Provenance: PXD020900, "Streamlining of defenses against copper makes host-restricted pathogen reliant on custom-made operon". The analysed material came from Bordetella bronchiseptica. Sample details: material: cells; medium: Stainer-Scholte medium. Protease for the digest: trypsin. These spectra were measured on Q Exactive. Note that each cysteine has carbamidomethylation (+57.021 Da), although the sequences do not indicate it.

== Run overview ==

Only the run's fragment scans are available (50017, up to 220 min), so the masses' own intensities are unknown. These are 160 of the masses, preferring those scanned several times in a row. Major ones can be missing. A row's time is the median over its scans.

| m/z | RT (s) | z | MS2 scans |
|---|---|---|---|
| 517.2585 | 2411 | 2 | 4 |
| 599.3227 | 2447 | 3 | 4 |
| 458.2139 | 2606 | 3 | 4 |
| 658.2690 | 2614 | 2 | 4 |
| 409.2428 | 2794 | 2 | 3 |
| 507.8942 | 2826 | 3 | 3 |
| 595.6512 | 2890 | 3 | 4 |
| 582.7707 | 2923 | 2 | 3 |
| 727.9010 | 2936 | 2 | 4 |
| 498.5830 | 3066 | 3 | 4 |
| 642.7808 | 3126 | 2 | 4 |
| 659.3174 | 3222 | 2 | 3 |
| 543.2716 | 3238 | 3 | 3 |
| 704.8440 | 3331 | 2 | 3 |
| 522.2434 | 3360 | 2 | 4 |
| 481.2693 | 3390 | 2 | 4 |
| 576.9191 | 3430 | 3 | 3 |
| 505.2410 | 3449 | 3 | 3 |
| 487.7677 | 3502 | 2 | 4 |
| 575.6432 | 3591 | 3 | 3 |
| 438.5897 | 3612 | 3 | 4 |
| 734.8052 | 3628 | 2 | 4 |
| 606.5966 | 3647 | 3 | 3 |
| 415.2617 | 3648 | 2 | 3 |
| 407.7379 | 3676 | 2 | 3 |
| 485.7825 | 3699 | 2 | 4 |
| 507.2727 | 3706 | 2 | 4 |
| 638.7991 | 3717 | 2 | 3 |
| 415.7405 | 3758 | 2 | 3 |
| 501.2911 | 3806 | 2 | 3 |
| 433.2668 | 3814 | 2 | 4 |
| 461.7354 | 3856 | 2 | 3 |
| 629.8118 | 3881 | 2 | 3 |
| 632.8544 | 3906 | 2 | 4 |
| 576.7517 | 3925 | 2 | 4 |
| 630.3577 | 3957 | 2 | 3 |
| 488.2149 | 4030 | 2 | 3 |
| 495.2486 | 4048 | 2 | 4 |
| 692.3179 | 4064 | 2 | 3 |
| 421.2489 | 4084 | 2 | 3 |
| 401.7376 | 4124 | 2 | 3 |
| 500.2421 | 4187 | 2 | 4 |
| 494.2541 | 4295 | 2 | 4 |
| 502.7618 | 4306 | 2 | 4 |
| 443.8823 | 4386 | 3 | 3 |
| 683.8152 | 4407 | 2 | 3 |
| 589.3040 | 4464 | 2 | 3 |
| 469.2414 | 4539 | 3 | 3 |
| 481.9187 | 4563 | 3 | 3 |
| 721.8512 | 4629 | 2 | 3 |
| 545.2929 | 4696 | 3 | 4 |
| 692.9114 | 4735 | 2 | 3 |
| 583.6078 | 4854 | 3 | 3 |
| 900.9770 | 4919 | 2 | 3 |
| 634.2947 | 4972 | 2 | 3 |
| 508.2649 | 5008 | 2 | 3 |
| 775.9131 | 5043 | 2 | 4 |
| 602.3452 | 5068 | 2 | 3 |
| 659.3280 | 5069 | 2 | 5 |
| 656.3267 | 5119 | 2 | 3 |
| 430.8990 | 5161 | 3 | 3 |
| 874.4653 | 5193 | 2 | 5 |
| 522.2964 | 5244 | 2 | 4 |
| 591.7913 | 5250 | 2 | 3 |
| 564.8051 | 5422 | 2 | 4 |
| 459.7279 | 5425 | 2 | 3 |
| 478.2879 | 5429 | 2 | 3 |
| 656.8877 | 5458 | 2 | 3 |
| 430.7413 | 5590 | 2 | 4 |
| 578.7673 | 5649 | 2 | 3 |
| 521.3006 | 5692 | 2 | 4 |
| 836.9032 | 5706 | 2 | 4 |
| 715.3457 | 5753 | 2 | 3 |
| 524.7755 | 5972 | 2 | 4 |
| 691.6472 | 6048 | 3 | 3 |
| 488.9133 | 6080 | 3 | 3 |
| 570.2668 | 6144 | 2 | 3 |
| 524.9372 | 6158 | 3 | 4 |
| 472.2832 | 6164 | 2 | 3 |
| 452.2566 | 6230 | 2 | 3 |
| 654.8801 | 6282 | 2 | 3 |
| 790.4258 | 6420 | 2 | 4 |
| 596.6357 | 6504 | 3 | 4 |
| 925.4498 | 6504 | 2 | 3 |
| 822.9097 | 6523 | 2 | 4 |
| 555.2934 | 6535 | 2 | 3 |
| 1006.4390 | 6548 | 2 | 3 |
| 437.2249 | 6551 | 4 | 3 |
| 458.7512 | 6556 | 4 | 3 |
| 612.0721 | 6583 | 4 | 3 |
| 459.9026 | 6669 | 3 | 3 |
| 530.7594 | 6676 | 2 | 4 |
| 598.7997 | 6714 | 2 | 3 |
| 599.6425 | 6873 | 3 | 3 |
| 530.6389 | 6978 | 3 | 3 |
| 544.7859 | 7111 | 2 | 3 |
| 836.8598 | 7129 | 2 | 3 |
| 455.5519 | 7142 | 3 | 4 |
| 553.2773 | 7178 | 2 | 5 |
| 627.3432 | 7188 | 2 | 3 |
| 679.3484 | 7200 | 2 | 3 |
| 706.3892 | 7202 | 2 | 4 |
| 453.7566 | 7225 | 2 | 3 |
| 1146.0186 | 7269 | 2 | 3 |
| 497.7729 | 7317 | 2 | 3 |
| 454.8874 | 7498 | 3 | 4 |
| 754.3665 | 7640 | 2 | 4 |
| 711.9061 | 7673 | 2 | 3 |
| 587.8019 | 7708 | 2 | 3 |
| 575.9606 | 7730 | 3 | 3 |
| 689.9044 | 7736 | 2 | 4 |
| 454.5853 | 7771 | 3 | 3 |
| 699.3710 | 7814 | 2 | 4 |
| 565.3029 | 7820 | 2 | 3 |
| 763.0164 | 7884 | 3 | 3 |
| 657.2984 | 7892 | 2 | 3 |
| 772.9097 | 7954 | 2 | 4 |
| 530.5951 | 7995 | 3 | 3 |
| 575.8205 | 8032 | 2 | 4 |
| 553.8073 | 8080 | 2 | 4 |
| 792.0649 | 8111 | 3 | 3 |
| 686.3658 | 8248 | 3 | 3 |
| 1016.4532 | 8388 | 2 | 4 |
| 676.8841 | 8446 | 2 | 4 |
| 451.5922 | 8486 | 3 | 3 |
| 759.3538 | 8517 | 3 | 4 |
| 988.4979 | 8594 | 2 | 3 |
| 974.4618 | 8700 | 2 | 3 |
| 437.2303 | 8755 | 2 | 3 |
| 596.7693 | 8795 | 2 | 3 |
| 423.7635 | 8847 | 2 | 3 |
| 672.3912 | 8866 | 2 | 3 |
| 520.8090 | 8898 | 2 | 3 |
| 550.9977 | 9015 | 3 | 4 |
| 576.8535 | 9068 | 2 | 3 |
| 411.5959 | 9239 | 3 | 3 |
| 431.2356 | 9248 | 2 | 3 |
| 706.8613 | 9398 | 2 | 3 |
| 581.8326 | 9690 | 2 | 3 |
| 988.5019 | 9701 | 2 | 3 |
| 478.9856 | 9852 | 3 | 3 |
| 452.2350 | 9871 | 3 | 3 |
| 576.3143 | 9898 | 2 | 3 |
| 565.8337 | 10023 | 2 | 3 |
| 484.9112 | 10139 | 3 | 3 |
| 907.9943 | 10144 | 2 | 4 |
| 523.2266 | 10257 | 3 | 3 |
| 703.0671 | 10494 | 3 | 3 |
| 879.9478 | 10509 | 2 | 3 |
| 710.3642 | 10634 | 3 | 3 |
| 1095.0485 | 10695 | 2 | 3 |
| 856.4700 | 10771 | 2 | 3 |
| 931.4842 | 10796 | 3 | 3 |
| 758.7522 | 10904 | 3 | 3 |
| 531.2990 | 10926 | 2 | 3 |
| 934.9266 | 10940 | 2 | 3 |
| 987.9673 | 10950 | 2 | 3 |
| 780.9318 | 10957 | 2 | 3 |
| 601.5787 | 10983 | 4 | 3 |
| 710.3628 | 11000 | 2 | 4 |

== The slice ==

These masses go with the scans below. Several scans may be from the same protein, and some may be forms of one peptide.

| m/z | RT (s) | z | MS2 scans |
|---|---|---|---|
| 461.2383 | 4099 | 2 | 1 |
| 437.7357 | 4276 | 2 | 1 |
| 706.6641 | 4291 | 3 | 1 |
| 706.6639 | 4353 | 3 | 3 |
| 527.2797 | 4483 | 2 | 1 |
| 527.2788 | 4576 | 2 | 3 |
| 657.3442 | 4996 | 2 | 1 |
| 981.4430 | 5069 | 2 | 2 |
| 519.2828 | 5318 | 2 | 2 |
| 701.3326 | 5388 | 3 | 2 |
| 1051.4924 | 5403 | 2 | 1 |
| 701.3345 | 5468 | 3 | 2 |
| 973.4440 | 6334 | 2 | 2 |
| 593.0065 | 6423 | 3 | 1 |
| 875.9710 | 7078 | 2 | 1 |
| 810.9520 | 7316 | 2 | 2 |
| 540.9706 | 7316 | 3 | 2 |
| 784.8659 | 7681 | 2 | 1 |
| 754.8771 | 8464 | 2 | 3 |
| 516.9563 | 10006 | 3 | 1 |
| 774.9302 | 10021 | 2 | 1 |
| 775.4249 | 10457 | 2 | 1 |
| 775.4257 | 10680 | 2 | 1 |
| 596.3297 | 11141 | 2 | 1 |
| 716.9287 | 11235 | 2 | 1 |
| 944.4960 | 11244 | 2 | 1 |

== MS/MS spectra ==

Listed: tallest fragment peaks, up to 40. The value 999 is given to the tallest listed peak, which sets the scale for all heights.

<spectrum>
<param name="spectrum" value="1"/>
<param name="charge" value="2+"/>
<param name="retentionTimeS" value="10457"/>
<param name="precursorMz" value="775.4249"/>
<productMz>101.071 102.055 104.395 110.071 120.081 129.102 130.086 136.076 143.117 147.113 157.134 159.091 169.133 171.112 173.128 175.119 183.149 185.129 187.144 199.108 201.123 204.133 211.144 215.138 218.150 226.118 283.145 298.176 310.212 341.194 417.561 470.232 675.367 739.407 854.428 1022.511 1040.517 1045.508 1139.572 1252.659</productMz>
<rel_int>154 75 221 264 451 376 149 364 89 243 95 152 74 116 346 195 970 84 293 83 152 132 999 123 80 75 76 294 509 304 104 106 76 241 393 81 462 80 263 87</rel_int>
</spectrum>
Putative peptide: SLPIVWN[+0.9840]GIVEHGK [0.99]
Matched peaks: 102.055 (imm(E)), 110.071 (imm(H)), 129.102 (y1-H2O+), 130.086 (y1-NH3+), 147.113 (y1+), 159.091 (imm(W)), 173.128 (a2+), 201.123 (b2+), 204.133 (y2+), 298.176 (b3+), 310.212 (internal-PIV), 341.194 (y3+), 470.232 (y4+), 675.367 (y12++), 739.407 (y7+), 854.428 (y8+), 1022.511 (y9-H2O+), 1040.517 (y9+), 1139.572 (y10+), 1252.659 (y11+)

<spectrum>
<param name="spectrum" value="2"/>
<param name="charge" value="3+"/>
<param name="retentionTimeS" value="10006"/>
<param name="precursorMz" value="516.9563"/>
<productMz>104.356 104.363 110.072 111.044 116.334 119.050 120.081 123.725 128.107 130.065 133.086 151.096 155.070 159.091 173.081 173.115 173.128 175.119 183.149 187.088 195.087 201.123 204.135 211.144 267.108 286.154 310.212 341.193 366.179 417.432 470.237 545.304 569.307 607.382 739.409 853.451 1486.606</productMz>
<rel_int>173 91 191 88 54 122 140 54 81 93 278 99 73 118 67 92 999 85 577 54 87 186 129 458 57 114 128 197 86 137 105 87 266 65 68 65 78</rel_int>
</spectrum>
Against scan 1, the neutral mass is about 0.99 Da lighter. The peaks in common include that scan's b2+, y2+, y3+, y4+ and y7+. Shifted by that mass: that scan's y8+ to 853.451.
Putative peptide: SLPIVWNGIVEHGK [0.99]
Matched peaks: 110.072 (imm(H)), 159.091 (imm(W)), 173.128 (a2+), 201.123 (b2+), 204.135 (y2+), 310.212 (internal-PIV), 341.193 (y3+), 366.179 (internal-VEH), 470.237 (y4+), 569.307 (y5+), 739.409 (y7+), 853.451 (y8+)

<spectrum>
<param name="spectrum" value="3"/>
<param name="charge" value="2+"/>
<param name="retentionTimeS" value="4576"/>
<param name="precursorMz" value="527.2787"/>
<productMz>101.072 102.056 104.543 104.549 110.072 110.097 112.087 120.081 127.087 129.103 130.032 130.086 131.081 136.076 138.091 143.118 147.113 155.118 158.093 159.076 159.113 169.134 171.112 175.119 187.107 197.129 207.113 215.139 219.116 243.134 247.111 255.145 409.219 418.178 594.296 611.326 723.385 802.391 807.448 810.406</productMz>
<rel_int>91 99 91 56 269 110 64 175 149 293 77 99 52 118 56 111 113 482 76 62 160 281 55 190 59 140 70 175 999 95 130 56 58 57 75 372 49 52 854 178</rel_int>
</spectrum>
Putative peptide: M[+15.9949]VPVPNAGPR [0.90]
Matched peaks: 112.087 (imm(R-NH3)), 158.093 (y1-NH3+), 169.134 (internal-VP-CO), 175.119 (y1+), 197.129 (internal-VP), 219.116 (a2+), 247.111 (b2+), 255.145 (y2-NH3+), 594.296 (y6-NH3+), 611.326 (y6+), 807.448 (y8+)

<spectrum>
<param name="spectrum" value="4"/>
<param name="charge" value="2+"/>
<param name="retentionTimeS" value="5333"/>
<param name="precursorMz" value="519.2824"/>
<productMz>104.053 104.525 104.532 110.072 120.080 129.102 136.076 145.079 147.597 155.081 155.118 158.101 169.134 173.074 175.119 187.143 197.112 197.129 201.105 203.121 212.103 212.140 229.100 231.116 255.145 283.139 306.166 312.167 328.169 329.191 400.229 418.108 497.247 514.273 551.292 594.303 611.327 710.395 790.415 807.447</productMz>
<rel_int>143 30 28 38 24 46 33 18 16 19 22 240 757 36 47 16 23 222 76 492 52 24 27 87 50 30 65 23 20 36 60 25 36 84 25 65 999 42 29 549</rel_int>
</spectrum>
Compared with scan 3, this peptide measures about 15.99 Da lighter. Recurring here: scan 3's y1+, y6+ and y8+. Moved by the same mass: that scan's b2+ to 231.116.
Putative peptide: MVPVPNAGPR [0.99]
Matched peaks: 104.053 (imm(M)), 155.081 (internal-GP), 169.134 (internal-VP-CO), 175.119 (y1+), 197.129 (internal-VP), 203.121 (a2+), 212.103 (internal-PN), 231.116 (b2+), 255.145 (y2-NH3+), 283.139 (internal-PNA), 306.166 (y6++), 312.167 (y3-NH3+), 328.169 (b3+), 329.191 (y3+), 400.229 (y4+), 497.247 (y5-NH3+), 514.273 (y5+), 594.303 (y6-NH3+), 611.327 (y6+), 710.395 (y7+), 790.415 (y8-NH3+), 807.447 (y8+)

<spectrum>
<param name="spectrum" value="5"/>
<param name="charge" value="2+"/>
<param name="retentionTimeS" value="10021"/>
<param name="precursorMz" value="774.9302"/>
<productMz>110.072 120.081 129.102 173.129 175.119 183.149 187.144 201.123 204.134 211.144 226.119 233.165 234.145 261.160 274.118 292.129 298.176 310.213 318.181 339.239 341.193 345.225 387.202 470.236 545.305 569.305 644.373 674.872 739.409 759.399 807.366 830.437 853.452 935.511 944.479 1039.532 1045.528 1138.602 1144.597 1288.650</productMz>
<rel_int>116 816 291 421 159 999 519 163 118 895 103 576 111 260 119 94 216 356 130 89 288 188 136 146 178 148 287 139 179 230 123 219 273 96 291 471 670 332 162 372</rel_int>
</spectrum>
The same neutral mass as scan 2, at another charge and at about the same time. Shared peaks include scan 2's b2+, y2+, y3+, y4+, y5+, y7+ and y8+.
Putative peptide: SLPIVWNGIVEHGK [0.99]
Matched peaks: 110.072 (imm(H)), 129.102 (y1-H2O+), 173.129 (a2+), 201.123 (b2+), 204.134 (y2+), 298.176 (b3+), 310.213 (internal-PIV), 341.193 (y3+), 470.236 (y4+), 569.305 (y5+), 674.872 (y12++), 739.409 (y7+), 853.452 (y8+), 1039.532 (y9+), 1138.602 (y10+)
Probable co-eluting peptide: LFGSVTNADVAEGLR, charge 2, m/z 774.90; its peaks: 175.119 (y1+), 261.160 (b2+), 318.181 (b3+), 345.225 (y3+), 545.305 (y5+), 644.373 (y6+), 759.399 (y7+), 830.437 (y8+), 944.479 (y9+), 1045.528 (y10+), 1144.597 (y11+), 1288.650 (y13+)

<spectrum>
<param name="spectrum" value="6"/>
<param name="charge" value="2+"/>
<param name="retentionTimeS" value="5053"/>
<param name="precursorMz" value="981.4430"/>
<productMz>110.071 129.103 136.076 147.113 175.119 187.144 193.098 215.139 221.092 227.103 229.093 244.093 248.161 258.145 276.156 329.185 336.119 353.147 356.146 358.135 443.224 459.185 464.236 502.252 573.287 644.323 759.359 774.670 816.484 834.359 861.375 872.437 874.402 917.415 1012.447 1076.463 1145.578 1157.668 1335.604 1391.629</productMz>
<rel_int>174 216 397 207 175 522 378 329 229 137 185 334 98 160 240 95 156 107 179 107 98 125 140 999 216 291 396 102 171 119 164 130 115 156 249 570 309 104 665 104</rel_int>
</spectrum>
Putative peptide: TLNNETNVSQSYM[+15.9949]DTTK [0.99]
Matched peaks: 129.103 (y1-H2O+), 136.076 (imm(Y)), 147.113 (y1+), 187.144 (a2+), 215.139 (b2+), 248.161 (y2+), 329.185 (b3+), 358.135 (internal-NNE), 443.224 (b4+), 459.185 (internal-NNET), 464.236 (y4+), 861.375 (y7+), 1076.463 (y9+)

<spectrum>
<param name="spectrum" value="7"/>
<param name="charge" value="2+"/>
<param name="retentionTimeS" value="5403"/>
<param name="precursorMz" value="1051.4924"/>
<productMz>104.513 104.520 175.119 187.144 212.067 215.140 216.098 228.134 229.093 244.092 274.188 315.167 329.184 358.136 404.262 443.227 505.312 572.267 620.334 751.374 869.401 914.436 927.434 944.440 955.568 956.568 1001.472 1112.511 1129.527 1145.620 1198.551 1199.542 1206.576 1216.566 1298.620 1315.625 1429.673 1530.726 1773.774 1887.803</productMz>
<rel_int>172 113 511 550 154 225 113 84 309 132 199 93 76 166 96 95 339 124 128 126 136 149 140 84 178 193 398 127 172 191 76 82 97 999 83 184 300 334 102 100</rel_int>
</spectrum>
Relative to scan 6, this peptide measures about 140.10 Da heavier. The peaks in common include scan 6's b2+, b3+ and b4+. Moved by the same mass: scan 6's y7+ to 1001.472 (y8+ here), y9+ to 1216.566 (y10+ here).
Putative peptide: TLNNETNVSQSYMDTTKR [0.99]
Matched peaks: 175.119 (y1+), 187.144 (a2+), 215.140 (b2+), 216.098 (internal-TN), 228.134 (internal-LN), 229.093 (internal-NN), 244.092 (internal-NE), 315.167 (internal-TNV), 329.184 (b3+), 358.136 (internal-NNE), 404.262 (y3+), 443.227 (b4+), 505.312 (y4+), 572.267 (b5+), 620.334 (y5+), 751.374 (y6+), 869.401 (b8-NH3+), 914.436 (y7+), 944.440 (y16++), 1001.472 (y8+), 1112.511 (y9-NH3+), 1129.527 (y9+), 1198.551 (y10-H2O+), 1199.542 (y10-NH3+), 1216.566 (y10+), 1298.620 (y11-NH3+), 1315.625 (y11+), 1429.673 (y12+), 1530.726 (y13+), 1773.774 (y15+)

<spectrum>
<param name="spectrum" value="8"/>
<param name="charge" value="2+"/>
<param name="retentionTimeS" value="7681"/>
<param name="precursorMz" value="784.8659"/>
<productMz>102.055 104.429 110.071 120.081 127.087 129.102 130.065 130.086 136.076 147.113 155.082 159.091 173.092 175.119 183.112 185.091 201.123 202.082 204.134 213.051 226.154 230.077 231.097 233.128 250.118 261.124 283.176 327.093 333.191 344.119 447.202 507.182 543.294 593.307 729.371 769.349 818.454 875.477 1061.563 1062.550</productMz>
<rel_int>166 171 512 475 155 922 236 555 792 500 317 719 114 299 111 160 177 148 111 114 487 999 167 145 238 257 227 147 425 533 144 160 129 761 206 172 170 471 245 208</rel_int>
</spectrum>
Putative peptide: NDNYWGPKPYWK as its M+1 isotope [0.90]
Matched peaks: 127.087 (internal-GP-CO), 129.102 (y1-H2O+), 130.086 (y1-NH3+), 136.076 (imm(Y)), 147.113 (y1+), 155.082 (internal-GP), 159.091 (imm(W)), 202.082 (a2+), 213.051 (b2-NH3+), 226.154 (internal-PK), 230.077 (b2+), 233.128 (internal-PY-CO), 261.124 (internal-PY), 283.176 (internal-GPK), 327.093 (b3-NH3+), 333.191 (y2+), 344.119 (b3+), 447.202 (internal-PYW), 507.182 (b4+), 593.307 (y4+), 818.454 (y6+), 875.477 (y7+), 1061.563 (y8+)

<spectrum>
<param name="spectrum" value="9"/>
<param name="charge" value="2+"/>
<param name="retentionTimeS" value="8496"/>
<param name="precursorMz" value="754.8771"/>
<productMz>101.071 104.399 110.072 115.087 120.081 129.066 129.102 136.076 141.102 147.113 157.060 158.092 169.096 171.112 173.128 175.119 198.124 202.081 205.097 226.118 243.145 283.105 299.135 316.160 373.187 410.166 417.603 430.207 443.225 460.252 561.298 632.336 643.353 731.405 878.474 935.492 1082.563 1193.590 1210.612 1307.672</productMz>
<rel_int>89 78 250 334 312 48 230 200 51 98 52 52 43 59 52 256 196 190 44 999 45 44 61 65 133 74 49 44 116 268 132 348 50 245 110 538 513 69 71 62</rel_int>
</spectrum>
Putative peptide: SNPQFGFVATPSTR [0.99]
Matched peaks: 101.071 (imm(Q)), 120.081 (imm(F)), 158.092 (y1-NH3+), 171.112 (internal-VA), 175.119 (y1+), 198.124 (internal-PQ-CO), 202.081 (b2+), 205.097 (internal-FG), 226.118 (internal-PQ), 299.135 (b3+), 373.187 (internal-PQF), 410.166 (b4-NH3+), 430.207 (internal-PQFG), 443.225 (y4-NH3+), 460.252 (y4+), 561.298 (y5+), 632.336 (y6+), 731.405 (y7+), 878.474 (y8+), 935.492 (y9+), 1082.563 (y10+), 1193.590 (y11-NH3+), 1210.612 (y11+), 1307.672 (y12+)

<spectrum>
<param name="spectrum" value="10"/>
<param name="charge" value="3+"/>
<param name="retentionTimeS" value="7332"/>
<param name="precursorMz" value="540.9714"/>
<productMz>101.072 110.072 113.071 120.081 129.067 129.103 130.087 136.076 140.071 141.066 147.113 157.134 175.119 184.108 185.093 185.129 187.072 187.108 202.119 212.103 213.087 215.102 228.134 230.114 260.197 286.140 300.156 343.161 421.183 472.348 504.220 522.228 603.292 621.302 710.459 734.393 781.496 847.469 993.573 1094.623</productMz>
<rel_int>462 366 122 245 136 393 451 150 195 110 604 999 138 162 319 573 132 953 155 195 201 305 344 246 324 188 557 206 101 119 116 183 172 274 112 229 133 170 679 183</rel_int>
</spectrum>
Putative peptide: IADVQTPDAHTVIIK [0.99]
Matched peaks: 101.072 (imm(Q)), 110.072 (imm(H)), 129.103 (y1-H2O+), 130.087 (y1-NH3+), 147.113 (y1+), 157.134 (a2+), 185.093 (internal-PD-CO), 185.129 (b2+), 187.072 (internal-AD), 187.108 (internal-DV-CO), 202.119 (internal-QT-CO), 212.103 (internal-QT-H2O), 213.087 (internal-PD), 215.102 (internal-DV), 228.134 (internal-VQ), 230.114 (internal-QT), 260.197 (y2+), 286.140 (internal-ADV), 300.156 (b3+), 343.161 (internal-DVQ), 421.183 (internal-PDAH), 472.348 (y4+), 522.228 (internal-PDAHT), 621.302 (internal-PDAHTV), 710.459 (y6+), 781.496 (y7+), 993.573 (y9+), 1094.623 (y10+)

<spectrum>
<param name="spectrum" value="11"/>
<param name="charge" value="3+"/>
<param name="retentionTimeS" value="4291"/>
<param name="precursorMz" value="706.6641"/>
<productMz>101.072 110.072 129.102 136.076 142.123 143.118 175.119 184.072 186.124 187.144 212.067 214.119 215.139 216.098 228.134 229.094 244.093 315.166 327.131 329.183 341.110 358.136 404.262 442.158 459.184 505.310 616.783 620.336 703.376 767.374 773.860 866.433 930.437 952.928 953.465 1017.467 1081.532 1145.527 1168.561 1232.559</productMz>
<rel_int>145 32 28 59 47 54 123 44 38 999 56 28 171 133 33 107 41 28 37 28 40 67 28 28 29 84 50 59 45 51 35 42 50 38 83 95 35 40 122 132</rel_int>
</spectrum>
Relative to scan 7, the neutral mass is about 16.00 Da heavier. Recurring here: scan 7's b2+, b3+, y1+, y3+, y4+ and y5+. Shifted by that mass: that scan's y6+ to 767.374, y7+ to 930.437, y8+ to 1017.467, y9+ to 1145.527, y10+ to 1232.559.
Putative peptide: TLNNETNVSQSYM[+15.9949]DTTKR [0.99]
Matched peaks: 101.072 (imm(Q)), 136.076 (imm(Y)), 175.119 (y1+), 186.124 (internal-NV-CO), 187.144 (a2+), 214.119 (internal-NV), 215.139 (b2+), 216.098 (internal-TN), 228.134 (internal-LN), 229.094 (internal-NN), 244.093 (internal-NE), 315.166 (internal-TNV), 329.183 (b3+), 358.136 (internal-NNE), 404.262 (y3+), 459.184 (internal-NNET), 505.310 (y4+), 616.783 (y10++), 620.336 (y5+), 703.376 (y6-CH4SO+), 767.374 (y6+), 773.860 (y13++), 866.433 (y7-CH4SO+), 930.437 (y7+), 953.465 (y8-CH4SO+), 1017.467 (y8+), 1081.532 (y9-CH4SO+), 1145.527 (y9+), 1168.561 (y10-CH4SO+), 1232.559 (y10+)

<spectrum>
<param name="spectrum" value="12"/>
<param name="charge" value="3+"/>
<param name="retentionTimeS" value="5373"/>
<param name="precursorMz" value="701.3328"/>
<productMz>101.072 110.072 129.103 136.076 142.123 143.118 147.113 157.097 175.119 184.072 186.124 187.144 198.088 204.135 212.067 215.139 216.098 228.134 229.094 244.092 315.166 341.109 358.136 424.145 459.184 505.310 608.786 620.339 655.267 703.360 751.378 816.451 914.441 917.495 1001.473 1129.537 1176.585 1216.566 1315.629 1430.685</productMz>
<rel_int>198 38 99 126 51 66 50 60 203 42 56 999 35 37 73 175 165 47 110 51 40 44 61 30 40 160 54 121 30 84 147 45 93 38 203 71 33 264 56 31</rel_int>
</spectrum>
Same neutral mass as scan 7, in a different charge state. Shared peaks include scan 7's y4+, y5+, y6+, y7+, y8+, y9+, y10+ and y11+.
Putative peptide: TLNNETNVSQSYMDTTKR [0.99]
Matched peaks: 101.072 (imm(Q)), 136.076 (imm(Y)), 175.119 (y1+), 187.144 (a2+), 198.088 (internal-TN-H2O), 215.139 (b2+), 216.098 (internal-TN), 228.134 (internal-LN), 229.094 (internal-NN), 244.092 (internal-NE), 315.166 (internal-TNV), 358.136 (internal-NNE), 459.184 (internal-NNET), 505.310 (y4+), 608.786 (y10++), 620.339 (y5+), 751.378 (y6+), 914.441 (y7+), 1001.473 (y8+), 1129.537 (y9+), 1216.566 (y10+), 1315.629 (y11+)

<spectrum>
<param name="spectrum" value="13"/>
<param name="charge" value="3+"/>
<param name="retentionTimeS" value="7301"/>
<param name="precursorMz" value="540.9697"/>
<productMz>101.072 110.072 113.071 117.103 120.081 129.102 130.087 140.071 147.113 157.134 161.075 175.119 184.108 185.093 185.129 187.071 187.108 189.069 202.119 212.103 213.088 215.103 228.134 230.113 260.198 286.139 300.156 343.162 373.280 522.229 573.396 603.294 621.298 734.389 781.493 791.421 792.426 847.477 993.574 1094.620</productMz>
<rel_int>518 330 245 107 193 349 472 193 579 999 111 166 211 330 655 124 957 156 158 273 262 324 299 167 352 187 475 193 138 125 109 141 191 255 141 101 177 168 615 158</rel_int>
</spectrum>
Same precursor as scan 10. Shared peaks include scan 10's b2+, b3+, y1+, y2+, y7+, y9+ and y10+.
Putative peptide: IADVQTPDAHTVIIK [0.99]
Matched peaks: 101.072 (imm(Q)), 110.072 (imm(H)), 129.102 (y1-H2O+), 130.087 (y1-NH3+), 147.113 (y1+), 157.134 (a2+), 185.093 (internal-PD-CO), 185.129 (b2+), 187.071 (internal-AD), 187.108 (internal-DV-CO), 202.119 (internal-QT-CO), 212.103 (internal-QT-H2O), 213.088 (internal-PD), 215.103 (internal-DV), 228.134 (internal-VQ), 230.113 (internal-QT), 260.198 (y2+), 286.139 (internal-ADV), 300.156 (b3+), 343.162 (internal-DVQ), 373.280 (y3+), 522.229 (internal-PDAHT), 573.396 (y5+), 621.298 (internal-PDAHTV), 781.493 (y7+), 993.574 (y9+), 1094.620 (y10+)

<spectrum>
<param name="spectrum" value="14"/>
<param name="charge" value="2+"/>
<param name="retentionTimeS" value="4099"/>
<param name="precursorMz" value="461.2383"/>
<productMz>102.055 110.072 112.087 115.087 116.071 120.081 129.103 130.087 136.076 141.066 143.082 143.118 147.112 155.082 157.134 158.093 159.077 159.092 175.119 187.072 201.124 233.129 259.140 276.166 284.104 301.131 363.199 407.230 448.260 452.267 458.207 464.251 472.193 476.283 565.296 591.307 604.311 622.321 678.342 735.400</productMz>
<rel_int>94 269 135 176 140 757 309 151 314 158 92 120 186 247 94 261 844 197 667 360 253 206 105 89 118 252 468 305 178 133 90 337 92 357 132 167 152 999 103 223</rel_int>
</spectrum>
Putative peptide: DAIGTGPYK [0.99]
Matched peaks: 129.103 (y1-H2O+), 130.087 (y1-NH3+), 136.076 (imm(Y)), 147.112 (y1+), 159.077 (a2+), 187.072 (b2+), 407.230 (y3+), 464.251 (y4+), 565.296 (y5+), 604.311 (y6-H2O+), 622.321 (y6+), 735.400 (y7+)
Probable co-eluting peptide: YHNGFSSDLSTR, charge 3, m/z 461.88; its peaks: 175.119 (y1+), 276.166 (y2+), 301.131 (b2+), 363.199 (y3+), 472.193 (b4+), 476.283 (y4+), 591.307 (y5+), 678.342 (y6+)

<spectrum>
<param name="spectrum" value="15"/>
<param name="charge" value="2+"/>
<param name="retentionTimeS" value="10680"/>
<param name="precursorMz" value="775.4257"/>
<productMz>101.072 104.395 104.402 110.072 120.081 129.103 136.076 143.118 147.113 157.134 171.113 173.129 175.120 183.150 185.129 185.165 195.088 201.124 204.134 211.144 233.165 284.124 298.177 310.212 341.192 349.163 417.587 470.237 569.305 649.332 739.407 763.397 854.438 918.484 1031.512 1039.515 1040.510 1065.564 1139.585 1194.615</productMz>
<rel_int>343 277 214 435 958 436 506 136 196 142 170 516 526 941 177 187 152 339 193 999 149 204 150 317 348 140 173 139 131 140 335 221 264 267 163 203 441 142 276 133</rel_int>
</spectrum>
The same precursor as scan 1, but 4 min later. Recurring here: scan 1's y1+, y2+, y3+, y4+, y7+, y8+, y9+ and y10+.
Putative peptide: SLPIVWN[+0.9840]GIVEHGK [0.99]
Matched peaks: 110.072 (imm(H)), 129.103 (y1-H2O+), 147.113 (y1+), 173.129 (a2+), 201.124 (b2+), 204.134 (y2+), 298.177 (b3+), 310.212 (internal-PIV), 341.192 (y3+), 470.237 (y4+), 569.305 (y5+), 739.407 (y7+), 854.438 (y8+), 1040.510 (y9+), 1139.585 (y10+)

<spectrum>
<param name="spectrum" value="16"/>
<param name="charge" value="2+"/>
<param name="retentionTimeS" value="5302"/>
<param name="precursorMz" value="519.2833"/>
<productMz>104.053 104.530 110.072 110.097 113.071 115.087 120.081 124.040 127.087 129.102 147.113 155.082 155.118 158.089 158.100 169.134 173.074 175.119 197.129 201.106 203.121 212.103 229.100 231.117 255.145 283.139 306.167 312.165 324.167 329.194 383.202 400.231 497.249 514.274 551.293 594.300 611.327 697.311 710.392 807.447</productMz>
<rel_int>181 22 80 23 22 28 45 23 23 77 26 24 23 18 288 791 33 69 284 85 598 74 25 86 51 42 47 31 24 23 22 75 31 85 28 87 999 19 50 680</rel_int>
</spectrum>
The same precursor as scan 4. The peaks in common include that scan's y1+, y3+, y4+, y5+, y6+, y6++, y7+ and y8+.
Putative peptide: MVPVPNAGPR [0.99]
Matched peaks: 104.053 (imm(M)), 127.087 (internal-GP-CO), 155.082 (internal-GP), 169.134 (internal-VP-CO), 175.119 (y1+), 197.129 (internal-VP), 203.121 (a2+), 212.103 (internal-PN), 231.117 (b2+), 255.145 (y2-NH3+), 283.139 (internal-PNA), 306.167 (y6++), 312.165 (y3-NH3+), 329.194 (y3+), 383.202 (y4-NH3+), 400.231 (y4+), 497.249 (y5-NH3+), 514.274 (y5+), 594.300 (y6-NH3+), 611.327 (y6+), 710.392 (y7+), 807.447 (y8+)

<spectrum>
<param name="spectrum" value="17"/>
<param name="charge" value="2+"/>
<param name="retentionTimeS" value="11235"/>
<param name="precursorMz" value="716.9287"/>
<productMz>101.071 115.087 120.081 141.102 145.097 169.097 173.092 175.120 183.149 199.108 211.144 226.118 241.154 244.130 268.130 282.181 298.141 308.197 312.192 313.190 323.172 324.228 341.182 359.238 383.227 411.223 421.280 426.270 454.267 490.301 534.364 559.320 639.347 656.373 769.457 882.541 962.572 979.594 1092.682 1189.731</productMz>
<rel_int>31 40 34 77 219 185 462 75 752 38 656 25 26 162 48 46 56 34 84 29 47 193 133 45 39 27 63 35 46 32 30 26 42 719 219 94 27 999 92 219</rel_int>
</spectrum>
Putative peptide: TAAPLPLLPAELAR [0.99]
Matched peaks: 141.102 (internal-AP-CO), 145.097 (a2+), 169.097 (internal-AP), 173.092 (b2+), 175.120 (y1+), 183.149 (internal-PL-CO), 211.144 (internal-PL), 226.118 (b3-H2O+), 244.130 (b3+), 282.181 (internal-APL), 298.141 (internal-PAE), 308.197 (internal-PLP), 313.190 (a4+), 323.172 (b4-H2O+), 324.228 (internal-LPL), 341.182 (b4+), 359.238 (y3+), 411.223 (internal-LPAE), 421.280 (internal-PLPL), 426.270 (a5+), 454.267 (b5+), 490.301 (y9++), 534.364 (internal-PLPLL), 559.320 (y5+), 639.347 (y6-NH3+), 656.373 (y6+), 769.457 (y7+), 882.541 (y8+), 962.572 (y9-NH3+), 979.594 (y9+), 1092.682 (y10+), 1189.731 (y11+)

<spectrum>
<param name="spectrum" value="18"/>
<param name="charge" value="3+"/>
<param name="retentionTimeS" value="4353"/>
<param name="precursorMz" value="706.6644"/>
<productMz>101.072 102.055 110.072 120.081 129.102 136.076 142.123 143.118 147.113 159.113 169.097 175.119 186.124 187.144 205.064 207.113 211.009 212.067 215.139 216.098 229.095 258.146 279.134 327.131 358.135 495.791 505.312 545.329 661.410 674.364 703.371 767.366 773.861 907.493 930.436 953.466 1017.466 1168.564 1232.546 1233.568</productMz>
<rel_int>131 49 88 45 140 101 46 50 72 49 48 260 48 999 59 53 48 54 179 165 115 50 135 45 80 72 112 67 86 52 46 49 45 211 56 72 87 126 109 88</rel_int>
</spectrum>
The same precursor as scan 11. The peaks in common include that scan's b2+, y1+, y4+, y6+, y7+, y8+, y10+ and y13++.
Putative peptide: TLNNETNVSQSYM[+15.9949]DTTKR [0.90]
Matched peaks: 101.072 (imm(Q)), 102.055 (imm(E)), 136.076 (imm(Y)), 175.119 (y1+), 187.144 (a2+), 215.139 (b2+), 216.098 (internal-TN), 229.095 (internal-NN), 358.135 (internal-NNE), 505.312 (y4+), 703.371 (y6-CH4SO+), 767.366 (y6+), 773.861 (y13++), 930.436 (y7+), 953.466 (y8-CH4SO+), 1017.466 (y8+), 1168.564 (y10-CH4SO+), 1232.546 (y10+)

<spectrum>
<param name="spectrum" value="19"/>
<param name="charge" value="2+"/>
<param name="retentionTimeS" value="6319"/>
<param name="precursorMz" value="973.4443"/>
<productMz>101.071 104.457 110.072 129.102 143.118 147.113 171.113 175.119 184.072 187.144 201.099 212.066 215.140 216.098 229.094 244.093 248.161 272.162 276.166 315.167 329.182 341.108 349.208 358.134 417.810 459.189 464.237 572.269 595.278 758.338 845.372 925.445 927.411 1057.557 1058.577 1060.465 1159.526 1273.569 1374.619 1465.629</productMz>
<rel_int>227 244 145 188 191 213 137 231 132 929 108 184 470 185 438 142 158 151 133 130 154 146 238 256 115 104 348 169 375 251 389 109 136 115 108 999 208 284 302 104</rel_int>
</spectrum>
Compared with scan 6, this peptide measures about 16.00 Da lighter. The peaks in common include that scan's b2+, b3+, y1+, y2+ and y4+. Moved by the same mass: that scan's y7+ to 845.372, y9+ to 1060.465.
Putative peptide: TLNNETNVSQSYMDTTK [0.99]
Matched peaks: 101.071 (imm(Q)), 129.102 (y1-H2O+), 147.113 (y1+), 187.144 (a2+), 201.099 (internal-NN-CO), 215.140 (b2+), 216.098 (internal-TN), 229.094 (internal-NN), 244.093 (internal-NE), 248.161 (y2+), 315.167 (internal-TNV), 329.182 (b3+), 349.208 (y3+), 358.134 (internal-NNE), 464.237 (y4+), 572.269 (b5+), 595.278 (y5+), 758.338 (y6+), 845.372 (y7+), 1060.465 (y9+), 1159.526 (y10+), 1273.569 (y11+), 1374.619 (y12+), 1465.629 (b13-NH3+)

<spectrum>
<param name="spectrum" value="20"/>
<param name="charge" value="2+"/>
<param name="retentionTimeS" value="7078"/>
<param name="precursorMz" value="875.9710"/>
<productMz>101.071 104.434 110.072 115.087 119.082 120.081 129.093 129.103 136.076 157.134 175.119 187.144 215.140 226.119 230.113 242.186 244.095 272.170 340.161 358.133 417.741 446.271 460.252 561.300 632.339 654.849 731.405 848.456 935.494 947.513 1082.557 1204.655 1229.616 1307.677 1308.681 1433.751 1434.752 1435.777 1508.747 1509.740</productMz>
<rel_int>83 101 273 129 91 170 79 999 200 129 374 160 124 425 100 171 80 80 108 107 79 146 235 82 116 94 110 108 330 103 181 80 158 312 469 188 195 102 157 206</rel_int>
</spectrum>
Putative peptide: IKSNPQFGFVATPSTR as its M+1 isotope [0.98]
Matched peaks: 101.071 (imm(Q)), 120.081 (imm(F)), 175.119 (y1+), 242.186 (b2+), 340.161 (internal-NPQ), 460.252 (y4+), 561.300 (y5+), 632.339 (y6+), 731.405 (y7+), 935.494 (y9+), 1082.557 (y10+), 1307.677 (y12+), 1308.681 (y12+ iso1), 1508.747 (y14+), 1509.740 (y14+ iso1)

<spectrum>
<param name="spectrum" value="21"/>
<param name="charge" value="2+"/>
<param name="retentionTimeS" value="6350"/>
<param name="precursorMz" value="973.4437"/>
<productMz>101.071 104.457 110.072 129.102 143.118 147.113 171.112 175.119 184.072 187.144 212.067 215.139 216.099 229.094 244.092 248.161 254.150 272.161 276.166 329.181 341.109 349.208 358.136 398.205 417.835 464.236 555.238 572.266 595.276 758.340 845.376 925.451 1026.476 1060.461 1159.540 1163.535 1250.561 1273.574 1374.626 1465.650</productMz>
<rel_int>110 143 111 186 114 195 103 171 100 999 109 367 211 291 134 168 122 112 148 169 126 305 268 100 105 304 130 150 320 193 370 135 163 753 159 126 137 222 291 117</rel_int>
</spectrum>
The same precursor as scan 19. Shared peaks include that scan's y4+, y5+, y6+, y7+, y9+, y10+, y11+ and y12+.
Putative peptide: TLNNETNVSQSYMDTTK [0.99]
Matched peaks: 101.071 (imm(Q)), 129.102 (y1-H2O+), 147.113 (y1+), 187.144 (a2+), 215.139 (b2+), 216.099 (internal-TN), 229.094 (internal-NN), 244.092 (internal-NE), 248.161 (y2+), 329.181 (b3+), 349.208 (y3+), 358.136 (internal-NNE), 464.236 (y4+), 555.238 (b5-NH3+), 572.266 (b5+), 595.276 (y5+), 758.340 (y6+), 845.376 (y7+), 1060.461 (y9+), 1159.540 (y10+), 1273.574 (y11+), 1374.626 (y12+)

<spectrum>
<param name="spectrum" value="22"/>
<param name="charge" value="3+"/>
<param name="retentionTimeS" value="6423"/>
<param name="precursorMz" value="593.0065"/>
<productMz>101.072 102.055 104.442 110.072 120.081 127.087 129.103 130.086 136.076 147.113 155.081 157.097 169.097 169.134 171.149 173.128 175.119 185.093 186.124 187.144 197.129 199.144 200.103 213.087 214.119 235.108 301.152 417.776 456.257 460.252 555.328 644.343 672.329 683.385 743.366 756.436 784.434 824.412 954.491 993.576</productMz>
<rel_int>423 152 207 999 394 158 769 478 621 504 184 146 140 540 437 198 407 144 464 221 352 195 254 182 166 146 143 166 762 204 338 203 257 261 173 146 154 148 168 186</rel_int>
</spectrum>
Against scan 10, the neutral mass is about 156.11 Da heavier. Shared peaks include that scan's y1+ and y9+. Shifted by that mass: that scan's b3+ to 456.257 (b4+ here).
Putative peptide: RIADVQTPDAHTVIIK [0.90]
Matched peaks: 101.072 (imm(Q)), 110.072 (imm(H)), 127.087 (b2-NH3++), 129.103 (y1-H2O+), 130.086 (y1-NH3+), 147.113 (y1+), 187.144 (y3++), 456.257 (b4+), 555.328 (b5+), 683.385 (b6+), 756.436 (a7+), 784.434 (b7+), 993.576 (y9+)

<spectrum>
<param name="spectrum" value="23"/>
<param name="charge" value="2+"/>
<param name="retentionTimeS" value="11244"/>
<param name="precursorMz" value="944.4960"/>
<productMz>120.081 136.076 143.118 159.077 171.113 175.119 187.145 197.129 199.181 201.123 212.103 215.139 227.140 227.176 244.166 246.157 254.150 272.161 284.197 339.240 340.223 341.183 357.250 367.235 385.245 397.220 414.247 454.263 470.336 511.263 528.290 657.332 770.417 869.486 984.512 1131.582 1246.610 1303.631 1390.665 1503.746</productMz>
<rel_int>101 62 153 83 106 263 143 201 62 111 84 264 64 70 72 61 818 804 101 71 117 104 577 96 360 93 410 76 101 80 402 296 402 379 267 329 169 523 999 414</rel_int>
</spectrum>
Putative peptide: LTGLLSGDFDVIENPAAR [0.99]
Matched peaks: 120.081 (imm(F)), 143.118 (internal-GL-CO), 159.077 (internal-TG), 171.113 (internal-GL), 175.119 (y1+), 187.145 (a2+), 197.129 (b2-H2O+), 199.181 (internal-LL-CO), 201.123 (internal-LS), 212.103 (internal-NP), 215.139 (b2+), 227.176 (internal-LL), 244.166 (a3+), 246.157 (y2+), 254.150 (b3-H2O+), 272.161 (b3+), 284.197 (internal-GLL), 357.250 (a4+), 367.235 (b4-H2O+), 385.245 (b4+), 397.220 (y4-NH3+), 414.247 (y4+), 511.263 (y5-NH3+), 528.290 (y5+), 657.332 (y6+), 770.417 (y7+), 869.486 (y8+), 984.512 (y9+), 1131.582 (y10+), 1246.610 (y11+), 1303.631 (y12+), 1390.665 (y13+), 1503.746 (y14+)

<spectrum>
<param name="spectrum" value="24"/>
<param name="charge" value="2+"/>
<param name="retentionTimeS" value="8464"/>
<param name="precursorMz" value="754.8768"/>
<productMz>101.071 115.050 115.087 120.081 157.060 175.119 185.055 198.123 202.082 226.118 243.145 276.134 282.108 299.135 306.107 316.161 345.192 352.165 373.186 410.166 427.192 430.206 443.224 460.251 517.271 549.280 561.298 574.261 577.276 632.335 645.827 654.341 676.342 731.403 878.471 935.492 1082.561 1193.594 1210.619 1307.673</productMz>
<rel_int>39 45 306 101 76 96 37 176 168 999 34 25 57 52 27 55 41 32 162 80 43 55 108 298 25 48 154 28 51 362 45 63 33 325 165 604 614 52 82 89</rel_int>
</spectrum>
The same precursor as scan 9. Recurring here: that scan's y5+, y6+, y7+, y8+, y9+, y10+, y11+ and y12+.
Putative peptide: SNPQFGFVATPSTR [0.99]
Matched peaks: 101.071 (imm(Q)), 120.081 (imm(F)), 175.119 (y1+), 185.055 (b2-NH3+), 198.123 (internal-PQ-CO), 202.082 (b2+), 226.118 (internal-PQ), 276.134 (internal-QF), 282.108 (b3-NH3+), 299.135 (b3+), 352.165 (internal-FGF), 373.186 (internal-PQF), 410.166 (b4-NH3+), 427.192 (b4+), 430.206 (internal-PQFG), 443.224 (y4-NH3+), 460.251 (y4+), 561.298 (y5+), 574.261 (b5+), 577.276 (internal-PQFGF), 632.335 (y6+), 645.827 (y12-NH3++), 654.341 (y12++), 676.342 (internal-PQFGFV), 731.403 (y7+), 878.471 (y8+), 935.492 (y9+), 1082.561 (y10+), 1193.594 (y11-NH3+), 1210.619 (y11+), 1307.673 (y12+)

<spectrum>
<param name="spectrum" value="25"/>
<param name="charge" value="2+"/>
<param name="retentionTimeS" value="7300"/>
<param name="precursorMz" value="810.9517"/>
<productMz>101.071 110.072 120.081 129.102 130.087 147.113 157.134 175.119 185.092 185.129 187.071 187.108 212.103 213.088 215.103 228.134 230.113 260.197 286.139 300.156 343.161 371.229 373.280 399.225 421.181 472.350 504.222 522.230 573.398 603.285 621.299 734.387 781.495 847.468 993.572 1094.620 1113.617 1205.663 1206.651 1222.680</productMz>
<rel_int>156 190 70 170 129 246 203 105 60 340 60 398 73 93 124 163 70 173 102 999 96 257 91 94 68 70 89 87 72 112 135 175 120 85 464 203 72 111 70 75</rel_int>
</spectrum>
Same neutral mass as scan 13, in a different charge state and at about the same time. Shared peaks include that scan's b3+, y1+, y2+, y3+, y5+, y7+, y9+ and y10+.
Putative peptide: IADVQTPDAHTVIIK [0.99]
Matched peaks: 101.071 (imm(Q)), 110.072 (imm(H)), 129.102 (y1-H2O+), 130.087 (y1-NH3+), 147.113 (y1+), 157.134 (a2+), 185.092 (internal-PD-CO), 185.129 (b2+), 187.071 (internal-AD), 187.108 (internal-DV-CO), 212.103 (internal-QT-H2O), 213.088 (internal-PD), 215.103 (internal-DV), 228.134 (internal-VQ), 230.113 (internal-QT), 260.197 (y2+), 286.139 (internal-ADV), 300.156 (b3+), 343.161 (internal-DVQ), 371.229 (a4+), 373.280 (y3+), 399.225 (b4+), 421.181 (internal-PDAH), 472.350 (y4+), 522.230 (internal-PDAHT), 573.398 (y5+), 621.299 (internal-PDAHTV), 781.495 (y7+), 993.572 (y9+), 1094.620 (y10+), 1205.663 (y11-NH3+), 1222.680 (y11+)

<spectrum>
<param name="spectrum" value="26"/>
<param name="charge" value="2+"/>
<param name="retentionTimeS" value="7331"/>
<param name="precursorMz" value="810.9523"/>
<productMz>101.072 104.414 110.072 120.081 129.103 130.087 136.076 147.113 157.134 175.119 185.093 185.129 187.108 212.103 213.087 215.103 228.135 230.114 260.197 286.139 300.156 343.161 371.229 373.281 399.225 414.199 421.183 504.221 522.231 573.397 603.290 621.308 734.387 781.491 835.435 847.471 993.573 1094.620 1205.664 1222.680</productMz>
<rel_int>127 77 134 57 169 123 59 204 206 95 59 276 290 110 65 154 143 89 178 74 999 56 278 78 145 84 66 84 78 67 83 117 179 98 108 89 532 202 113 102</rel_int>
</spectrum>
The same precursor as scan 25. The peaks in common include that scan's y1+, y2+, y3+, y5+, y7+, y9+, y10+ and y11+.
Putative peptide: IADVQTPDAHTVIIK [0.99]
Matched peaks: 101.072 (imm(Q)), 110.072 (imm(H)), 129.103 (y1-H2O+), 130.087 (y1-NH3+), 147.113 (y1+), 157.134 (a2+), 185.093 (internal-PD-CO), 185.129 (b2+), 187.108 (internal-DV-CO), 212.103 (internal-QT-H2O), 213.087 (internal-PD), 215.103 (internal-DV), 228.135 (internal-VQ), 230.114 (internal-QT), 260.197 (y2+), 286.139 (internal-ADV), 300.156 (b3+), 343.161 (internal-DVQ), 371.229 (a4+), 373.281 (y3+), 399.225 (b4+), 414.199 (internal-ADVQ), 421.183 (internal-PDAH), 522.231 (internal-PDAHT), 573.397 (y5+), 781.491 (y7+), 993.573 (y9+), 1094.620 (y10+), 1205.664 (y11-NH3+), 1222.680 (y11+)

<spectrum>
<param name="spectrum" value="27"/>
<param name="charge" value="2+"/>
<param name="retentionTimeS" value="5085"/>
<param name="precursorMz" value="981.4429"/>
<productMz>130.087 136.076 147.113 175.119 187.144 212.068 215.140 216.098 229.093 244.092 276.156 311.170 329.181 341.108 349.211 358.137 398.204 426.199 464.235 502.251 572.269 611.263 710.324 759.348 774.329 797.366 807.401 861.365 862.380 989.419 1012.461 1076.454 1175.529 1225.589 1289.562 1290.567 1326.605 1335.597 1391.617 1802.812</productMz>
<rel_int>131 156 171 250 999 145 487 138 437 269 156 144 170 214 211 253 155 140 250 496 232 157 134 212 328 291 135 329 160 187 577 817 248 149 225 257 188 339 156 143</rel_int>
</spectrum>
The same precursor as scan 6. Shared peaks include that scan's b2+, b3+, y1+, y4+, y7+ and y9+.
Putative peptide: TLNNETNVSQSYM[+15.9949]DTTK [0.99]
Matched peaks: 130.087 (y1-NH3+), 136.076 (imm(Y)), 147.113 (y1+), 187.144 (a2+), 215.140 (b2+), 216.098 (internal-TN), 229.093 (internal-NN), 244.092 (internal-NE), 311.170 (b3-H2O+), 329.181 (b3+), 349.211 (y3+), 358.137 (internal-NNE), 426.199 (b4-NH3+), 464.235 (y4+), 572.269 (b5+), 611.263 (y5+), 774.329 (y6+), 797.366 (y7-CH4SO+), 861.365 (y7+), 989.419 (y8+), 1012.461 (y9-CH4SO+), 1076.454 (y9+), 1175.529 (y10+), 1289.562 (y11+), 1290.567 (y11+ iso1)

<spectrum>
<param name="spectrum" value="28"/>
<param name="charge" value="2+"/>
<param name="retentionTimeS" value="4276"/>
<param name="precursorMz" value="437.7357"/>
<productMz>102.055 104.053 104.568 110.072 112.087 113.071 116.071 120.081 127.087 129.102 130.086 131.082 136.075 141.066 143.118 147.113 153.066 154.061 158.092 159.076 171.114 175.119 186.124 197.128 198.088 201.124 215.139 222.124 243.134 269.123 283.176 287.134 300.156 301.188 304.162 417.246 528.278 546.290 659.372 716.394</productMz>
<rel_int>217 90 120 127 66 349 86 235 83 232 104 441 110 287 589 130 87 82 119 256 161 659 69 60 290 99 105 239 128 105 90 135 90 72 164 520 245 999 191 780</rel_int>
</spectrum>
Putative peptide: GTGIELER [0.99]
Matched peaks: 102.055 (imm(E)), 112.087 (imm(R-NH3)), 131.082 (a2+), 141.066 (b2-H2O+), 143.118 (internal-GI-CO), 158.092 (y1-NH3+), 159.076 (b2+), 171.114 (internal-GI), 175.119 (y1+), 198.088 (b3-H2O+), 215.139 (internal-IE-CO), 243.134 (internal-IE), 287.134 (y2-NH3+), 300.156 (internal-GIE), 304.162 (y2+), 417.246 (y3+), 528.278 (y4-H2O+), 546.290 (y4+), 659.372 (y5+), 716.394 (y6+)

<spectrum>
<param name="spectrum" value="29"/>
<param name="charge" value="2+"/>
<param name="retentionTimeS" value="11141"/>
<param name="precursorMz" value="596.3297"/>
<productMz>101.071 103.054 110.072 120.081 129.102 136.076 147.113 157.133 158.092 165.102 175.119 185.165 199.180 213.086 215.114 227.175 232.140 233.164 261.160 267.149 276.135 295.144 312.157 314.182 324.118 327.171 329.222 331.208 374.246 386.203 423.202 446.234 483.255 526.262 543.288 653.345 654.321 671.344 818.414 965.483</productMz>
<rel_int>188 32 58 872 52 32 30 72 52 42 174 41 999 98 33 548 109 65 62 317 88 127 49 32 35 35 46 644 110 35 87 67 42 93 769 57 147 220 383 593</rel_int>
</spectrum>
Putative peptide: LIFFQPDVGR [0.99]
Matched peaks: 101.071 (imm(Q)), 120.081 (imm(F)), 158.092 (y1-NH3+), 175.119 (y1+), 199.180 (a2+), 213.086 (internal-PD), 215.114 (y2-NH3+), 227.175 (b2+), 232.140 (y2+), 233.164 (internal-IF-CO), 261.160 (internal-IF), 267.149 (internal-FF-CO), 276.135 (internal-FQ), 295.144 (internal-FF), 312.157 (internal-PDV), 314.182 (y3-NH3+), 327.171 (y6-H2O++), 331.208 (y3+), 374.246 (b3+), 423.202 (internal-FFQ), 446.234 (y4+), 526.262 (y5-NH3+), 543.288 (y5+), 654.321 (y6-NH3+), 671.344 (y6+), 818.414 (y7+), 965.483 (y8+)

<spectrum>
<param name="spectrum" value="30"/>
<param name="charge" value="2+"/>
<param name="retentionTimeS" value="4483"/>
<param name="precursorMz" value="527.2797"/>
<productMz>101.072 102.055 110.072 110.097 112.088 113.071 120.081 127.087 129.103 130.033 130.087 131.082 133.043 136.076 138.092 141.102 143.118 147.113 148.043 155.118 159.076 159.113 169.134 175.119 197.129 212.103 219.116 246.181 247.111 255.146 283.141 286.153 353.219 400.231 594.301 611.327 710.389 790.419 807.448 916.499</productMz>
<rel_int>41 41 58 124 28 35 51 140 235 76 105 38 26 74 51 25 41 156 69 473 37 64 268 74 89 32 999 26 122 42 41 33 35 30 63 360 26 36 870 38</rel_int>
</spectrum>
Same precursor as scan 3, but 2 min earlier. Shared peaks include that scan's b2+, y1+, y6+ and y8+.
Putative peptide: M[+15.9949]VPVPNAGPR [0.99]
Matched peaks: 112.088 (imm(R-NH3)), 169.134 (internal-VP-CO), 175.119 (y1+), 197.129 (internal-VP), 212.103 (internal-PN), 219.116 (a2+), 247.111 (b2+), 255.146 (y2-NH3+), 283.141 (internal-PNA), 400.231 (y4+), 594.301 (y6-NH3+), 611.327 (y6+), 710.389 (y7+), 790.419 (y8-NH3+), 807.448 (y8+)

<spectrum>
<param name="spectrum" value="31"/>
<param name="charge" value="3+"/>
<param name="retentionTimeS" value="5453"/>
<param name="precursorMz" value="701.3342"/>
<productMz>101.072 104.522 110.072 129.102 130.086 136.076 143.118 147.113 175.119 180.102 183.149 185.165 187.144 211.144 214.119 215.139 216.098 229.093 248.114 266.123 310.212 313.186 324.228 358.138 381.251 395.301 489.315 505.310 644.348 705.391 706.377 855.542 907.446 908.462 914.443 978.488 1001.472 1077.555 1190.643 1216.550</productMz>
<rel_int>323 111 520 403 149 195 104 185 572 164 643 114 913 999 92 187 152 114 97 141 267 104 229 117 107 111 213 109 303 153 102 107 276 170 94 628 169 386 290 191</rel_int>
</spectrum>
The same precursor as scan 12. Shared peaks include that scan's b2+, y1+, y4+, y7+ and y8+.
Putative peptide: TLNNETNVSQSYMDTTKR [0.90]
Matched peaks: 101.072 (imm(Q)), 136.076 (imm(Y)), 175.119 (y1+), 187.144 (a2+), 215.139 (b2+), 358.138 (internal-NNE), 505.310 (y4+), 914.443 (y7+), 1001.472 (y8+)
Probable co-eluting peptide: IPLVASDTDSVKR, charge 2, m/z 700.89; its peaks: 211.144 (b2+), 324.228 (b3+), 489.315 (y4+), 705.391 (y6+), 907.446 (y8+), 978.488 (y9+), 1077.555 (y10+), 1190.643 (y11+)

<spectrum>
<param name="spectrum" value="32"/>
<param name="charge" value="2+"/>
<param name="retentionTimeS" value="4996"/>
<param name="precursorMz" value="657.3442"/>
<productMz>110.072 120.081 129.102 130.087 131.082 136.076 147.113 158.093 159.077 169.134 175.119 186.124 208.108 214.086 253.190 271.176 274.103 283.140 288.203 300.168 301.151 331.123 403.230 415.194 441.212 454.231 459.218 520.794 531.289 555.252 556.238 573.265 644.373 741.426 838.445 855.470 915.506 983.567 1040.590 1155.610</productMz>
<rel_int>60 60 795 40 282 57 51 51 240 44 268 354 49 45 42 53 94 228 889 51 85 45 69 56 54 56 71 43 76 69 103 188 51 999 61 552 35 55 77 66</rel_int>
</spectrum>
Putative peptide: SADGKNPLQDLR [0.99]
Matched peaks: 131.082 (a2+), 158.093 (y1-NH3+), 159.077 (b2+), 175.119 (y1+), 186.124 (internal-GK), 271.176 (y2-NH3+), 274.103 (b3+), 288.203 (y2+), 300.168 (internal-GKN), 301.151 (internal-DGK), 331.123 (b4+), 403.230 (y3+), 415.194 (internal-DGKN), 441.212 (b5-H2O+), 454.231 (internal-PLQD), 459.218 (b5+), 520.794 (y9++), 531.289 (y4+), 555.252 (b6-H2O+), 556.238 (b6-NH3+), 573.265 (b6+), 644.373 (y5+), 741.426 (y6+), 838.445 (y7-NH3+), 855.470 (y7+), 983.567 (y8+), 1040.590 (y9+), 1155.610 (y10+)

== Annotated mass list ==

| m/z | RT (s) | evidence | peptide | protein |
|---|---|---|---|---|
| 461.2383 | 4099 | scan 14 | DAIGTGPYK | ABC transporter, substrate-binding protein, family 5 (A0ABR4RPY4) |
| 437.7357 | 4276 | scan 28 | GTGIELER | ABC transporter, substrate-binding protein, family 5 (A0ABR4RPY4) |
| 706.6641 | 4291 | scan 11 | TLNNETNVSQSYM[+15.9949]DTTKR | ABC transporter, substrate-binding protein, family 5 (A0ABR4RPY4) |
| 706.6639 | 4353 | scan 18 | TLNNETNVSQSYM[+15.9949]DTTKR | ABC transporter, substrate-binding protein, family 5 (A0ABR4RPY4) |
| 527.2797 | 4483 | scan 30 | M[+15.9949]VPVPNAGPR | ABC transporter, substrate-binding protein, family 5 (A0ABR4RPY4) |
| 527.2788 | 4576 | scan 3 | M[+15.9949]VPVPNAGPR | ABC transporter, substrate-binding protein, family 5 (A0ABR4RPY4) |
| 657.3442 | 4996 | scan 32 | SADGKNPLQDLR | ABC transporter, substrate-binding protein, family 5 (A0ABR4RPY4) |
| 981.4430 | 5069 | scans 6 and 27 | TLNNETNVSQSYM[+15.9949]DTTK | ABC transporter, substrate-binding protein, family 5 (A0ABR4RPY4) |
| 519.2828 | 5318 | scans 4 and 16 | MVPVPNAGPR | ABC transporter, substrate-binding protein, family 5 (A0ABR4RPY4) |
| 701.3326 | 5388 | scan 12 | TLNNETNVSQSYMDTTKR | ABC transporter, substrate-binding protein, family 5 (A0ABR4RPY4) |
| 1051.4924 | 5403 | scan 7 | TLNNETNVSQSYMDTTKR | ABC transporter, substrate-binding protein, family 5 (A0ABR4RPY4) |
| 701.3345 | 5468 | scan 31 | TLNNETNVSQSYMDTTKR | ABC transporter, substrate-binding protein, family 5 (A0ABR4RPY4) |
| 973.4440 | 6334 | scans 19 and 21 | TLNNETNVSQSYMDTTK | ABC transporter, substrate-binding protein, family 5 (A0ABR4RPY4) |
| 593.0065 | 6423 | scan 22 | RIADVQTPDAHTVIIK | ABC transporter, substrate-binding protein, family 5 (A0ABR4RPY4) |
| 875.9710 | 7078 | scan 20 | IKSNPQFGFVATPSTR as its M+1 isotope | ABC transporter, substrate-binding protein, family 5 (A0ABR4RPY4) |
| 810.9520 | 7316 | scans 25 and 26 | IADVQTPDAHTVIIK | ABC transporter, substrate-binding protein, family 5 (A0ABR4RPY4) |
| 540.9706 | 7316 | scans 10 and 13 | IADVQTPDAHTVIIK | ABC transporter, substrate-binding protein, family 5 (A0ABR4RPY4) |
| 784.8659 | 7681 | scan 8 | NDNYWGPKPYWK as its M+1 isotope | ABC transporter, substrate-binding protein, family 5 (A0ABR4RPY4) |
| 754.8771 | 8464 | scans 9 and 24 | SNPQFGFVATPSTR | ABC transporter, substrate-binding protein, family 5 (A0ABR4RPY4) |
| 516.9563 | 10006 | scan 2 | SLPIVWNGIVEHGK | ABC transporter, substrate-binding protein, family 5 (A0ABR4RPY4) |
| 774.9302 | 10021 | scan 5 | SLPIVWNGIVEHGK | ABC transporter, substrate-binding protein, family 5 (A0ABR4RPY4) |
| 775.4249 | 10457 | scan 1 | SLPIVWN[+0.9840]GIVEHGK | ABC transporter, substrate-binding protein, family 5 (A0ABR4RPY4) |
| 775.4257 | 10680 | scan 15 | SLPIVWN[+0.9840]GIVEHGK | ABC transporter, substrate-binding protein, family 5 (A0ABR4RPY4) |
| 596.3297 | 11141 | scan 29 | LIFFQPDVGR | ABC transporter, substrate-binding protein, family 5 (A0ABR4RPY4) |
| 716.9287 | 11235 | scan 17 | TAAPLPLLPAELAR | ABC transporter, substrate-binding protein, family 5 (A0ABR4RPY4) |
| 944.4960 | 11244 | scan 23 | LTGLLSGDFDVIENPAAR | ABC transporter, substrate-binding protein, family 5 (A0ABR4RPY4) |

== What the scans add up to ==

- Scans 1, 2, 3, 4, 5, 6, 7, 8, 9, 10, 11, 12, 13, 14, 15, 16, 17, 18, 19, 20, 21, 22, 23, 24, 25, 26, 27, 28, 29, 30, 31 and 32: 15 peptides of ABC transporter, substrate-binding protein, family 5 (L490_4417, A0ABR4RPY4). These scans cover residues 113-173, 199-207, 214-233, 237-264, 269-294 and 302-313 of its 542 residues.